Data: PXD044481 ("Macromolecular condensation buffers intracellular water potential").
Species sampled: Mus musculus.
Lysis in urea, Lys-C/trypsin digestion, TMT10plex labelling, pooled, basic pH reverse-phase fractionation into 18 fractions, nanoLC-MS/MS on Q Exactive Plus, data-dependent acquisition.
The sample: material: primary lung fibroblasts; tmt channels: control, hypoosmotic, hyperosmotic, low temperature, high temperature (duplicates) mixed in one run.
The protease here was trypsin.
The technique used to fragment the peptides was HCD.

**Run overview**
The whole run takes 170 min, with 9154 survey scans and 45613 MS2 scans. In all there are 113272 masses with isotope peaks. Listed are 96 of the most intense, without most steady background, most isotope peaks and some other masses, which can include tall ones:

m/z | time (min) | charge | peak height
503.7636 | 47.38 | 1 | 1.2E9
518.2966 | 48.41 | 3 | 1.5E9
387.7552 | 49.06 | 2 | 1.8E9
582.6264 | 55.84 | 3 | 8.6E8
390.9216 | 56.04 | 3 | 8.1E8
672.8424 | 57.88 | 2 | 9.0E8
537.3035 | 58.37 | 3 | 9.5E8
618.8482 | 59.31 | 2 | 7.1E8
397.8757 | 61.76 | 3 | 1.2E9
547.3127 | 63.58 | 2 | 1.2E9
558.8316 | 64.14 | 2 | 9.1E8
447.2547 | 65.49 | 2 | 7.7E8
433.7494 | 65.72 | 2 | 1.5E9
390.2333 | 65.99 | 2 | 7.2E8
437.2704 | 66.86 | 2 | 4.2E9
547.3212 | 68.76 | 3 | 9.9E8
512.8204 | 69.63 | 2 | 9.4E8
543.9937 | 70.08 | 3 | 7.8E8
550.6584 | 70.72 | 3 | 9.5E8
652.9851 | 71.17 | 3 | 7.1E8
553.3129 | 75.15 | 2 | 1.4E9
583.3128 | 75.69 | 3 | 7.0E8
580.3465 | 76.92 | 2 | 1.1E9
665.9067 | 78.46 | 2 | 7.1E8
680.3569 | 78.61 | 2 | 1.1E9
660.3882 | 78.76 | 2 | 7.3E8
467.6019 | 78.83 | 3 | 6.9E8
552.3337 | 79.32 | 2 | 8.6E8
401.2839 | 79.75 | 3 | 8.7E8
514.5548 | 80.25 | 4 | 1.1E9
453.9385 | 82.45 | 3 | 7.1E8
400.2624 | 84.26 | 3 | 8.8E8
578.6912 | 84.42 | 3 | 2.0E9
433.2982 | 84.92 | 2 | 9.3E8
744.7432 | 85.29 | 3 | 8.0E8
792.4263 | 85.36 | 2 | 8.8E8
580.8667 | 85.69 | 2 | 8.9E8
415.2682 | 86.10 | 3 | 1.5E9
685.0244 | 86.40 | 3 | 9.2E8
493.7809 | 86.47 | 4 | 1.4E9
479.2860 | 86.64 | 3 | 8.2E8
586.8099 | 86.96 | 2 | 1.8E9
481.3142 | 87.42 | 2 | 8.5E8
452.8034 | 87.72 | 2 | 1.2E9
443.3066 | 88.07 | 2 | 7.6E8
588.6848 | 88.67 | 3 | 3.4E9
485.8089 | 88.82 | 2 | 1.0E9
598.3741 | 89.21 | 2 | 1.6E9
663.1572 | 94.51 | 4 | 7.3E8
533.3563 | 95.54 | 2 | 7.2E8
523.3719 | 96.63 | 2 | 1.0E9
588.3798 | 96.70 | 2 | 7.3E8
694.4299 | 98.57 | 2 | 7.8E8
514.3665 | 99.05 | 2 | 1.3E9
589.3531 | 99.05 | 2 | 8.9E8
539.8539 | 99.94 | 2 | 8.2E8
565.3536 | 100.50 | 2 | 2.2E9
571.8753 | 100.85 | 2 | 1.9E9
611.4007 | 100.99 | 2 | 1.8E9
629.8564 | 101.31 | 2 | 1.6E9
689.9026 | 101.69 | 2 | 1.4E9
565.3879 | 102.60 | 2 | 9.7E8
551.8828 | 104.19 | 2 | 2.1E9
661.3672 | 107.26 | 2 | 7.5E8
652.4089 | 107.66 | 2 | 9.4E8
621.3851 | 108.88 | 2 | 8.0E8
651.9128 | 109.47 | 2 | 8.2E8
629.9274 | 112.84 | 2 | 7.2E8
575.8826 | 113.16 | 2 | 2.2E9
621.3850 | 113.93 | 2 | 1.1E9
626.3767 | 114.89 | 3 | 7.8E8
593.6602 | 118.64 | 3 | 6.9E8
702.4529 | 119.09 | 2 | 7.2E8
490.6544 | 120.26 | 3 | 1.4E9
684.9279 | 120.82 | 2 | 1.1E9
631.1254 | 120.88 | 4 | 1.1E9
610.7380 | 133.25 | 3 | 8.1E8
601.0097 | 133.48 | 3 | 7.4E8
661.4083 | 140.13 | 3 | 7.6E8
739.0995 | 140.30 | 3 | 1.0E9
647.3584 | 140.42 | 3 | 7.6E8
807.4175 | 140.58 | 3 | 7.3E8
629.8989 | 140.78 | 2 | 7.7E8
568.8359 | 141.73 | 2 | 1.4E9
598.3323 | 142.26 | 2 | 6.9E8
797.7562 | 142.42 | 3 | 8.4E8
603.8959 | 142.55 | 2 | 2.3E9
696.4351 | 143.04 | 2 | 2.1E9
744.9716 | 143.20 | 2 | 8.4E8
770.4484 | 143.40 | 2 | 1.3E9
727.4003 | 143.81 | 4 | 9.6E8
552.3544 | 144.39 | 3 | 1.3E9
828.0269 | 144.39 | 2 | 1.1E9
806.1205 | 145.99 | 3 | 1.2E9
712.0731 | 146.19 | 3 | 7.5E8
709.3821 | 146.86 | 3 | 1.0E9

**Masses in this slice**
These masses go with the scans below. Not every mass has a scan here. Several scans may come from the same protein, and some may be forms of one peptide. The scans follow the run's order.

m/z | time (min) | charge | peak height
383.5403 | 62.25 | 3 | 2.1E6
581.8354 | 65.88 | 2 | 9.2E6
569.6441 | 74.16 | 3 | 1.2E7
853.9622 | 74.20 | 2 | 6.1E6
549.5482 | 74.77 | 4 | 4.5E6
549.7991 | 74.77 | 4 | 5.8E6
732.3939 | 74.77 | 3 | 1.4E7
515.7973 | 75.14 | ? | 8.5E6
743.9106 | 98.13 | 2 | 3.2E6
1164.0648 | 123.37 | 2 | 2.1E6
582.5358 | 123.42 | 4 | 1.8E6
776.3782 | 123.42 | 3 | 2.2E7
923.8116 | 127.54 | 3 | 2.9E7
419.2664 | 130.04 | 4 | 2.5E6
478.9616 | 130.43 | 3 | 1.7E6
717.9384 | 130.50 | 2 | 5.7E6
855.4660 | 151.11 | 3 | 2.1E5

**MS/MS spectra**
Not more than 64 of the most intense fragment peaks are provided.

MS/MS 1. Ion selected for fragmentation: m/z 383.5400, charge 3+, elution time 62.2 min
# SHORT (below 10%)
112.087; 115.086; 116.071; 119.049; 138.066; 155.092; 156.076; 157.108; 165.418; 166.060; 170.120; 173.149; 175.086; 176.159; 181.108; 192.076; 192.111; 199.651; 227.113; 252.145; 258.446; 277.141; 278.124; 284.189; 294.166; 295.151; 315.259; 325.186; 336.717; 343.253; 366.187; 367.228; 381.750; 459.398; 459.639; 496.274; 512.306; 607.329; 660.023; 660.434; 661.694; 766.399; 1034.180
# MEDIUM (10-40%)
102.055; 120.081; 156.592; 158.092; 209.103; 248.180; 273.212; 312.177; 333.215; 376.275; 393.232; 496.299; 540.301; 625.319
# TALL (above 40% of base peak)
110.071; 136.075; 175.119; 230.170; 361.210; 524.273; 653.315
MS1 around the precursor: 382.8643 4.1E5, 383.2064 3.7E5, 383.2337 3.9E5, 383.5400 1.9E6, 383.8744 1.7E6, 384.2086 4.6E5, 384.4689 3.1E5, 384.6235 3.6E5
Candidates:
- (tmt)-MYELAHR (prob. 0.99)
From: mRNA export factor GLE1 (Gle1, Q8R322)
Peaks accounted for:
imm E: 102.06
imm H: 110.07
imm R-17: 112.09
imm Y: 136.08
y2^2: 156.59
y1-18: 157.11
y1-17: 158.09
y1: 175.12
int AH-28: 181.11
y3^2: 192.11
int AH: 209.10
whole tag: 230.17
y2-18: 294.17
y2-17: 295.15
y2: 312.18
a1: 333.22
b1: 361.21
y3-17: 366.19
a2: 496.27
y4: 496.30
b2: 524.27
y5-18: 607.33
a3: 625.32
b3: 653.32
b4: 766.40

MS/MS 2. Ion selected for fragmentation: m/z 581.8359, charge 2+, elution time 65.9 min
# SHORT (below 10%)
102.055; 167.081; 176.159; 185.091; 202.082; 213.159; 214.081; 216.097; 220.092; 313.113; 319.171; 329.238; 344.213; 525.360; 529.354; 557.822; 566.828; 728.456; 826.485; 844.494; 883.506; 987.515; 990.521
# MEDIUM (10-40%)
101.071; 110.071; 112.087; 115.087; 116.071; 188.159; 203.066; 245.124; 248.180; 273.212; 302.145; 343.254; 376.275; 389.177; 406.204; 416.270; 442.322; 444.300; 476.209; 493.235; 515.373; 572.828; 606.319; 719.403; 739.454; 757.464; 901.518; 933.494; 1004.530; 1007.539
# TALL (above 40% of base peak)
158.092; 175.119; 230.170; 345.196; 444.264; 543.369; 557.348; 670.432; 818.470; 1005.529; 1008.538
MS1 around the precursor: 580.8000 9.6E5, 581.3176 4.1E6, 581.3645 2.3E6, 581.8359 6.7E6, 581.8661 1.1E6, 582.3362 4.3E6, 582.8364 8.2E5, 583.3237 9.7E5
Candidates:
- (tmt)-DVLLSSGSR (prob. 0.99)
From: Zinc finger protein 281 (Znf281, Q99LI5)
Peaks accounted for:
imm R-17: 112.09
y1-17: 158.09
y1: 175.12
int VL: 213.16
whole tag: 230.17
y2-17: 245.12
y3-17: 302.15
y3: 319.17
b1: 345.20
y4-17: 389.18
y4: 406.20
a2: 416.27
b2: 444.26
y5-17: 476.21
y5: 493.24
a3: 529.35
b3: 557.35
parent-18^2: 572.83
y6: 606.32
b4: 670.43
y7: 719.40
b5-18: 739.45
b5: 757.46
y8: 818.47
b6-18: 826.49
b6: 844.49
b7-18: 883.51
b7: 901.52

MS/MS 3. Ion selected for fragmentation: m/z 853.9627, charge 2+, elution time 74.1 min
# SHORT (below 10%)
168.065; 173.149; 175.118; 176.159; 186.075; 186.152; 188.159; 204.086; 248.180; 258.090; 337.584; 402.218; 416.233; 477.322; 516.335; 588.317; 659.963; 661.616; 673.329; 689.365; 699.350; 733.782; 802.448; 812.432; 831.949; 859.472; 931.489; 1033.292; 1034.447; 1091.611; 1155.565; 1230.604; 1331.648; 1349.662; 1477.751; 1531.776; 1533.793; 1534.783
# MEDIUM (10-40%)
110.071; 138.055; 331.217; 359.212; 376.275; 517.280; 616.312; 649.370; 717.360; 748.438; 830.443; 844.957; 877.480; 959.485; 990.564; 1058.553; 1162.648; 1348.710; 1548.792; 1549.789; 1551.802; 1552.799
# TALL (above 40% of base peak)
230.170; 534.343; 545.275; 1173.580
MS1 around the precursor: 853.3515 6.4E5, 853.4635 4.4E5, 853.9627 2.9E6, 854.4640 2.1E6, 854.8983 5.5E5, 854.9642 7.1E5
Candidates:
- (tmt)-EGEATLEVDGTK(tmt) (prob. 0.99)
From: Growth arrest-specific protein 6 (Gas6, Q61592)
Peaks accounted for:
whole tag: 230.17
a1: 331.22
b1: 359.21
y1: 376.28
b2: 416.23
y2: 477.32
y3-18: 516.34
a3: 517.28
y3: 534.34
b3: 545.28
a4: 588.32
b4: 616.31
y4: 649.37
a5: 689.37
b5-18: 699.35
b5: 717.36
y5: 748.44
a6: 802.45
b6-18: 812.43
b6: 830.44
parent-18^2: 844.96
y6-18: 859.47
y6: 877.48
a7: 931.49
b7: 959.49
y7: 990.56
b8: 1058.55
y8: 1091.61
b9-18: 1155.57
y9: 1162.65
b9: 1173.58
b10: 1230.60
b11: 1331.65
y11: 1348.71

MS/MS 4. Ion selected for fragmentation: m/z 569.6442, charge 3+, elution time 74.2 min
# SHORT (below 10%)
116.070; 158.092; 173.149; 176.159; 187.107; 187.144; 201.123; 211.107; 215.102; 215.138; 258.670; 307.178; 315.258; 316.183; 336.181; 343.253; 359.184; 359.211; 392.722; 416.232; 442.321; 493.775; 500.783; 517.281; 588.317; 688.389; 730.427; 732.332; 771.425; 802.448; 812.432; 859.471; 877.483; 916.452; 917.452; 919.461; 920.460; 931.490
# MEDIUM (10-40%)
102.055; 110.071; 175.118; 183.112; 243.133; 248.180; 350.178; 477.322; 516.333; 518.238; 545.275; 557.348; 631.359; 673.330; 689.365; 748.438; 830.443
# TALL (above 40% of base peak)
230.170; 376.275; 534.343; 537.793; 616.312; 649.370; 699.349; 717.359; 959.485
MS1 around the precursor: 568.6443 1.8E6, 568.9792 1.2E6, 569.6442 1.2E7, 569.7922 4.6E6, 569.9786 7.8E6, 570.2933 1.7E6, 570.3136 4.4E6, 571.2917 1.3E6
The same neutral mass as scan 3, in a different charge state and at about the same time. Shared peaks include scan 3's b6, b7, y1, y2, y3, y4, y5 and y6.
Candidates:
- (tmt)-EGEATLEVDGTK(tmt) (prob. 0.99)
From: Growth arrest-specific protein 6 (Gas6, Q61592)
Peaks accounted for:
imm E: 102.06
int VD-28: 187.11
int TL-28: 187.14
int VD: 215.10
int TL: 215.14
whole tag: 230.17
int LE: 243.13
y3-18^2: 258.67
y4-18^2: 316.18
b1: 359.21
y1: 376.28
b2: 416.23
y2: 477.32
y3-18: 516.33
a3: 517.28
y3: 534.34
y8-17^2: 537.79
b3: 545.28
a4: 588.32
b4: 616.31
y4-18: 631.36
y4: 649.37
a5: 689.37
b5-18: 699.35
b5: 717.36
y5-18: 730.43
y5: 748.44
a6: 802.45
b6-18: 812.43
b6: 830.44
y6-18: 859.47
y6: 877.48
a7: 931.49
b7: 959.49

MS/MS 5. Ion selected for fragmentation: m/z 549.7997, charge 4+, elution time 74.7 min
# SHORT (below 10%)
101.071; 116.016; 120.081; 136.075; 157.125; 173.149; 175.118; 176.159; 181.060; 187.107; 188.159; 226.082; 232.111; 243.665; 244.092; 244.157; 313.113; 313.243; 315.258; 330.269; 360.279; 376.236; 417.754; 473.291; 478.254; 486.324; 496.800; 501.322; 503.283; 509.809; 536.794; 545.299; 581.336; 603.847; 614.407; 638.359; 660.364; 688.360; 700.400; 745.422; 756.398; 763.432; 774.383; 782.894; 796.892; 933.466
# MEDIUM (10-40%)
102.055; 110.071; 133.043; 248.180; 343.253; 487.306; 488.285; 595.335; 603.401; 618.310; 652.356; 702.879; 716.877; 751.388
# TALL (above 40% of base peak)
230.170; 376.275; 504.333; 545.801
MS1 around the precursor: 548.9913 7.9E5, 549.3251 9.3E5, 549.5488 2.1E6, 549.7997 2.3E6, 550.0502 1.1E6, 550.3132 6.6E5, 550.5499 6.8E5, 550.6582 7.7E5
Candidates:
- (tmt)-LC(cam)DK(tmt)DVNEC(cam)VQK(tmt) as its M+1 isotope (prob. 0.99)
From: Growth arrest-specific protein 6 (Gas6, Q61592)
Peaks accounted for:
imm Q: 101.07
imm E: 102.06
imm C(cam): 133.04
int NE-18: 226.08
whole tag: 230.17
int NE: 244.09
y2-17^2: 244.16
a1: 315.26
b1: 343.25
y1: 376.28
int DK(tmt): 473.29
y2-18: 486.32
y2-17: 487.31
b4^2: 488.29
b2: 503.28
y2: 504.33
b5-18^2: 536.79
b5^2: 545.80
b6^2: 595.34
y3: 603.40
b3: 618.31
b7^2: 652.36
b8^2: 716.88
y4-18: 745.42
y4: 763.43
b9^2: 796.89

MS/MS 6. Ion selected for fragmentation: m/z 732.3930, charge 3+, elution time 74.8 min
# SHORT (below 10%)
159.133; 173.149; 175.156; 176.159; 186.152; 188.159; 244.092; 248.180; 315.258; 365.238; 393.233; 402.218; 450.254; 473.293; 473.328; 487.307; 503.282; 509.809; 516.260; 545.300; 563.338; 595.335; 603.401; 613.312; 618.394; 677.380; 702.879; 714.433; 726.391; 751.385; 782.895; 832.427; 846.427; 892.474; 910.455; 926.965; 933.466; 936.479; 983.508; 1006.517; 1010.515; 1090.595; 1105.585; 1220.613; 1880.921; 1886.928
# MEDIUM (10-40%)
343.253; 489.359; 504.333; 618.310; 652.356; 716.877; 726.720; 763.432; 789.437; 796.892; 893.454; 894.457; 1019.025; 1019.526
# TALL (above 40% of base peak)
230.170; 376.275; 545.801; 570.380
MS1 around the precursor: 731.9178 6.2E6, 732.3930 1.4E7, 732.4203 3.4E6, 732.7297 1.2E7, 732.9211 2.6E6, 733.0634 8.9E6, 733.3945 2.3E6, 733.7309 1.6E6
Candidates:
- (tmt)-LC(cam)DK(tmt)DVNEC(cam)VQK(tmt) (prob. 0.99)
From: Growth arrest-specific protein 6 (Gas6, Q61592)
Peaks accounted for:
whole tag: 230.17
int NE: 244.09
a1: 315.26
b1: 343.25
y1: 376.28
int DK(tmt): 473.29
y2-17: 487.31
b2: 503.28
y2: 504.33
b5^2: 545.80
b6^2: 595.34
y3: 603.40
b3: 618.31
b7^2: 652.36
b8^2: 716.88
parent-18^3: 726.39
parent-17^3: 726.72
y4: 763.43
y9^2: 789.44
b9^2: 796.89
b10^2: 846.43
y5: 892.47
b11^2: 910.46
y11^2: 926.97
y6: 1006.52
b5: 1090.60
y7: 1105.59
y8: 1220.61
Further peaks fit a co-eluting peptide: (tmt)-YGINTDPPK(tmt)/2 at m/z 731.92, with b2 450.25, y2 473.33, b3 563.34, y3 570.38, b4 677.38, b6 893.45

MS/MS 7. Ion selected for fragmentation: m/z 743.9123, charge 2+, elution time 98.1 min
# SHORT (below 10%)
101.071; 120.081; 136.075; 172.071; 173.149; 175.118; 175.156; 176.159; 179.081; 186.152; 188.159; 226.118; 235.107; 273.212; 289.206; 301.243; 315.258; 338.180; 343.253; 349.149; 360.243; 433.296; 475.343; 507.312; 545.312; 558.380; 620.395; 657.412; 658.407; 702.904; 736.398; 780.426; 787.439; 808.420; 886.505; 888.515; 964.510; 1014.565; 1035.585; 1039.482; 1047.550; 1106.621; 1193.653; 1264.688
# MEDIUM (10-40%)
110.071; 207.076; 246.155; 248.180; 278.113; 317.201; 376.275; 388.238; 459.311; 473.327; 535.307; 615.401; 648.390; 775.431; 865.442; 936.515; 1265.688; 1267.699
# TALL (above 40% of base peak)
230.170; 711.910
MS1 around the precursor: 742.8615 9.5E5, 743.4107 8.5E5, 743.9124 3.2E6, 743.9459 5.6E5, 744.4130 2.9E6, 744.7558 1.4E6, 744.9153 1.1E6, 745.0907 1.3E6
Candidates:
- (tmt)-SAFLC(cam)GVM(ox)K(tmt) (prob. 0.99)
From: Heterogeneous nuclear ribonucleoprotein Q (Syncrip, Q7TMK9)
Peaks accounted for:
imm F: 120.08
whole tag: 230.17
a1: 289.21
b1: 317.20
a2: 360.24
y1: 376.28
b2: 388.24
y2-64: 459.31
a3: 507.31
b3: 535.31
y3-64: 558.38
y4-64: 615.40
a4: 620.40
b4: 648.39
parent-64^2: 711.91
y5-64: 775.43
a5: 780.43
b5: 808.42
b6: 865.44
y6-64: 888.52
a7: 936.52
b7: 964.51
y7-64: 1035.59
b8-64: 1047.55
y8-64: 1106.62

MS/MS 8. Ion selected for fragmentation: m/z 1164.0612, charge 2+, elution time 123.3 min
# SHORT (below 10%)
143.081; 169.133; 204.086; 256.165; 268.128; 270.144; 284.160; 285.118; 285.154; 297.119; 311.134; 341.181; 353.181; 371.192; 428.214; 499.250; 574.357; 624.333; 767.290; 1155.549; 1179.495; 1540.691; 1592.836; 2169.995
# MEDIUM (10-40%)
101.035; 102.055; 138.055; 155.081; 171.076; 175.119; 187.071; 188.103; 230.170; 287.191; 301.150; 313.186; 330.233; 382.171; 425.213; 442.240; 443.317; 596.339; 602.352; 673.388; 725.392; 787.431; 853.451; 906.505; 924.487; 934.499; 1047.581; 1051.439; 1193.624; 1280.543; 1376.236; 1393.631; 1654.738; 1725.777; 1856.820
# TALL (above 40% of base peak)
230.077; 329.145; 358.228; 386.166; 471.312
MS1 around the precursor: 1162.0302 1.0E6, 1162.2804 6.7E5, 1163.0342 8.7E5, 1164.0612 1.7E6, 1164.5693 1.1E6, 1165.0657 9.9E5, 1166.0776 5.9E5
Candidates:
- (tmt)-GALMANFLTQGQVC(cam)C(cam)NGTR (prob. 0.99)
From: 4-trimethylaminobutyraldehyde dehydrogenase (Aldh9a1, Q9JLJ2)
Peaks accounted for:
y1: 175.12
whole tag: 230.17
int GQV: 285.15
b1: 287.19
a2: 330.23
b2: 358.23
a3: 443.32
b3: 471.31
a4: 574.36
b4: 602.35
b5: 673.39
y6: 767.29
b6: 787.43
a7: 906.51
b7: 934.50
b8: 1047.58
y9: 1051.44
parent-17^2: 1155.55
y10: 1179.50
y11: 1280.54
y12: 1393.63
y13: 1540.69
y14: 1654.74
y15: 1725.78
y16: 1856.82

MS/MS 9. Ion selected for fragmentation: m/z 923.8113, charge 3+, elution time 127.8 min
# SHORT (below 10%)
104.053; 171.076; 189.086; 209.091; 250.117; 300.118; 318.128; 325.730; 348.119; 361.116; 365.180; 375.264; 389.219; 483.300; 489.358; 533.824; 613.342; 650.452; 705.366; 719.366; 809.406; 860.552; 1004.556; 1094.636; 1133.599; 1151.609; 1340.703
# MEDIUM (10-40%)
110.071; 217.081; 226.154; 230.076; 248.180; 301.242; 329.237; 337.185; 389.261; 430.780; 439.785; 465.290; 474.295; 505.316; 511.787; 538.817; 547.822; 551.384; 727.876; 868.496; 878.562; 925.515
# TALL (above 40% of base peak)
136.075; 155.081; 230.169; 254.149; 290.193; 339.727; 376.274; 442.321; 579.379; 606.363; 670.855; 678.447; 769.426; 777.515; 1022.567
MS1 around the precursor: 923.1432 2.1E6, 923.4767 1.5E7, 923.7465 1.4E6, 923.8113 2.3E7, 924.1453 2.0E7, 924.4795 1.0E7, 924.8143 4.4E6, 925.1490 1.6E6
Candidates: not identified

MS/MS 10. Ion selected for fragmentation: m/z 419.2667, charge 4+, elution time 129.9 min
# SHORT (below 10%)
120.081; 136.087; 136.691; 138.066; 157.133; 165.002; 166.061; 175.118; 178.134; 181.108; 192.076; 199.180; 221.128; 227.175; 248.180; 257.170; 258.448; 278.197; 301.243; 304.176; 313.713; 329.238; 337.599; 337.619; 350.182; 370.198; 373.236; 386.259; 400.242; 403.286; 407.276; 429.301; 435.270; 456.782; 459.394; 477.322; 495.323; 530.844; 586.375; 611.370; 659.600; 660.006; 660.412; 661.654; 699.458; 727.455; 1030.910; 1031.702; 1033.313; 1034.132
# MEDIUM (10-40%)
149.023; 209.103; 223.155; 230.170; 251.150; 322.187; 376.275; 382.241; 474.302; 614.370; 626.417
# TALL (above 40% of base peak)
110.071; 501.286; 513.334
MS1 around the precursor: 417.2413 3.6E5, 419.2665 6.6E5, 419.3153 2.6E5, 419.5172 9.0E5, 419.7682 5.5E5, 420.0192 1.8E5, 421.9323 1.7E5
Candidates:
- (tmt)-VGDLILAHLHK(tmt) (prob. 0.99)
From: mRNA export factor GLE1 (Gle1, Q8R322)
Peaks accounted for:
imm H: 110.07
int AH-28: 181.11
int LI-28: 199.18
int AH: 209.10
int HL-28: 223.16
int LI: 227.18
whole tag: 230.17
int HL: 251.15
y2^2: 257.17
a1: 301.24
y3^2: 313.71
int LAH: 322.19
b1: 329.24
y1: 376.28
y4^2: 382.24
b2: 386.26
int ILAH: 435.27
y6^2: 474.30
y2-18: 495.32
b3: 501.29
y2: 513.33
y7^2: 530.84
a4: 586.38
b4: 614.37
y3: 626.42
a5: 699.46
b5: 727.46

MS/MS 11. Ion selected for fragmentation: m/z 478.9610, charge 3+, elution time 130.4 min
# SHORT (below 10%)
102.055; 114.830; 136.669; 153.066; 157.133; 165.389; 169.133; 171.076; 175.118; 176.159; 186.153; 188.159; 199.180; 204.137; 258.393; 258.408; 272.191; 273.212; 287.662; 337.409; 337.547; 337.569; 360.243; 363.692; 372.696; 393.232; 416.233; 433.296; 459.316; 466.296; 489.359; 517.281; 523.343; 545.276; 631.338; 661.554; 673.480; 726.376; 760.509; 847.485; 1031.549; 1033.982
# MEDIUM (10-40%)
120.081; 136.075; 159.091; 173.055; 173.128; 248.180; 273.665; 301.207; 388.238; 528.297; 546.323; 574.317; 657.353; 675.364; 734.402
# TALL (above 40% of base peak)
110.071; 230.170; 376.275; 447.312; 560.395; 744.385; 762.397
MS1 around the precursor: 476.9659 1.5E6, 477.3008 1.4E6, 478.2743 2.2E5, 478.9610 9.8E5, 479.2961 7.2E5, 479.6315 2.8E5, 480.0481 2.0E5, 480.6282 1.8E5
Candidates:
- (tmt)-ASWTSILAK(tmt) (prob. 0.99)
From: TBC1 domain family member 13 (Tbc1d13, Q8R3D1)
Peaks accounted for:
imm W: 159.09
whole tag: 230.17
y3-17^2: 272.19
a1: 273.21
b1: 301.21
a2: 360.24
y1: 376.28
b2: 388.24
y2: 447.31
a3: 546.32
y3: 560.40
b3: 574.32
b4-18: 657.35
y4: 673.48
b4: 675.36
a5: 734.40
b5-18: 744.39
y5: 760.51
b5: 762.40

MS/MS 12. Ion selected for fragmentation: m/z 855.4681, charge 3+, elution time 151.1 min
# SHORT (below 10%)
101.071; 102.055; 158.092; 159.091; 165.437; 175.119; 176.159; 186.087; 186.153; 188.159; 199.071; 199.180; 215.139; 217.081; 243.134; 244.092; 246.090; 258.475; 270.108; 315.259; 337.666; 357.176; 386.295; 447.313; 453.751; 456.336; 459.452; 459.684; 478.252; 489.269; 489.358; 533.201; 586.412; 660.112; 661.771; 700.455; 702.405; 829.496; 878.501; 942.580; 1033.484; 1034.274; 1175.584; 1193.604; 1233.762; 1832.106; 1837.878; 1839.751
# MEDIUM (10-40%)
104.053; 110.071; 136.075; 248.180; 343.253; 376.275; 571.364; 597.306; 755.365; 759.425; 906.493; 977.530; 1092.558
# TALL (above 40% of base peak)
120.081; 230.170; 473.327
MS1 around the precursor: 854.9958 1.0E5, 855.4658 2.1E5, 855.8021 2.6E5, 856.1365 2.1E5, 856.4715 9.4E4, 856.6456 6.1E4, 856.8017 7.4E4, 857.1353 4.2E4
Candidates:
- (tmt)-ILDMGFADTMNAIIENLPK(tmt) (prob. 0.99)
From: Probable ATP-dependent RNA helicase DDX10 (Ddx10, Q80Y44)
Peaks accounted for:
imm E: 102.06
imm M: 104.05
imm F: 120.08
int NA-28: 158.09
int NA: 186.09
int DT-18: 199.07
int IE-28: 215.14
int DT: 217.08
whole tag: 230.17
int IE: 243.13
int EN: 244.09
int MN: 246.09
a1: 315.26
b1: 343.25
int IEN: 357.18
y1: 376.28
b2: 456.34
y2: 473.33
b3: 571.36
y3: 586.41
y4: 700.46
b4: 702.41
b5: 759.43
y5: 829.50
a6: 878.50
b6: 906.49
y6: 942.58
b7: 977.53
b8: 1092.56
b9-18: 1175.58
b9: 1193.60

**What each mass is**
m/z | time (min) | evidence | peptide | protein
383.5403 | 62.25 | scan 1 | (tmt)-MYELAHR | Gle1
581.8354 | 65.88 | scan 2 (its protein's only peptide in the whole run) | (tmt)-DVLLSSGSR | Znf281 (rests on one peptide)
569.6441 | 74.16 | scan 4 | (tmt)-EGEATLEVDGTK(tmt) | Gas6
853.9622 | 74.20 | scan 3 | (tmt)-EGEATLEVDGTK(tmt) | Gas6
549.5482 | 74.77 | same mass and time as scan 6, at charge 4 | (tmt)-LC(cam)DK(tmt)DVNEC(cam)VQK(tmt) | Gas6
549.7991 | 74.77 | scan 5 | (tmt)-LC(cam)DK(tmt)DVNEC(cam)VQK(tmt) as its M+1 isotope | Gas6
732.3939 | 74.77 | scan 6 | (tmt)-LC(cam)DK(tmt)DVNEC(cam)VQK(tmt) | Gas6
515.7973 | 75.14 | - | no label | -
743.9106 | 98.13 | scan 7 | (tmt)-SAFLC(cam)GVM(ox)K(tmt) | Syncrip
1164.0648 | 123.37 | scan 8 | (tmt)-GALMANFLTQGQVC(cam)C(cam)NGTR | Aldh9a1
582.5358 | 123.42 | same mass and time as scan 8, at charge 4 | (tmt)-GALMANFLTQGQVC(cam)C(cam)NGTR | Aldh9a1
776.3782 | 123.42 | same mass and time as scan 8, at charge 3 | (tmt)-GALMANFLTQGQVC(cam)C(cam)NGTR | Aldh9a1
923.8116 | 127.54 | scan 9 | no label | -
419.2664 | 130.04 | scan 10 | (tmt)-VGDLILAHLHK(tmt) | Gle1
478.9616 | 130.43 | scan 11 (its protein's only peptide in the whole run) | (tmt)-ASWTSILAK(tmt) | Tbc1d13 (rests on one peptide)
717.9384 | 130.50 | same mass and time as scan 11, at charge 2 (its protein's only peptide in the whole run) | (tmt)-ASWTSILAK(tmt) | Tbc1d13 (rests on one peptide)
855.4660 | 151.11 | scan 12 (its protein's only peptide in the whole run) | (tmt)-ILDMGFADTMNAIIENLPK(tmt) | Ddx10 (rests on one peptide)

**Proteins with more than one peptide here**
- Scans 1 and 10: 2 peptides of mRNA export factor GLE1 (Gle1, Q8R322). These scans cover residues 136-142 and 517-527 of its 699 residues.
- Scans 3, 4, 5 and 6: 2 peptides of Growth arrest-specific protein 6 (Gas6, Q61592). These scans cover residues 149-160 and 579-590 of its 674 residues.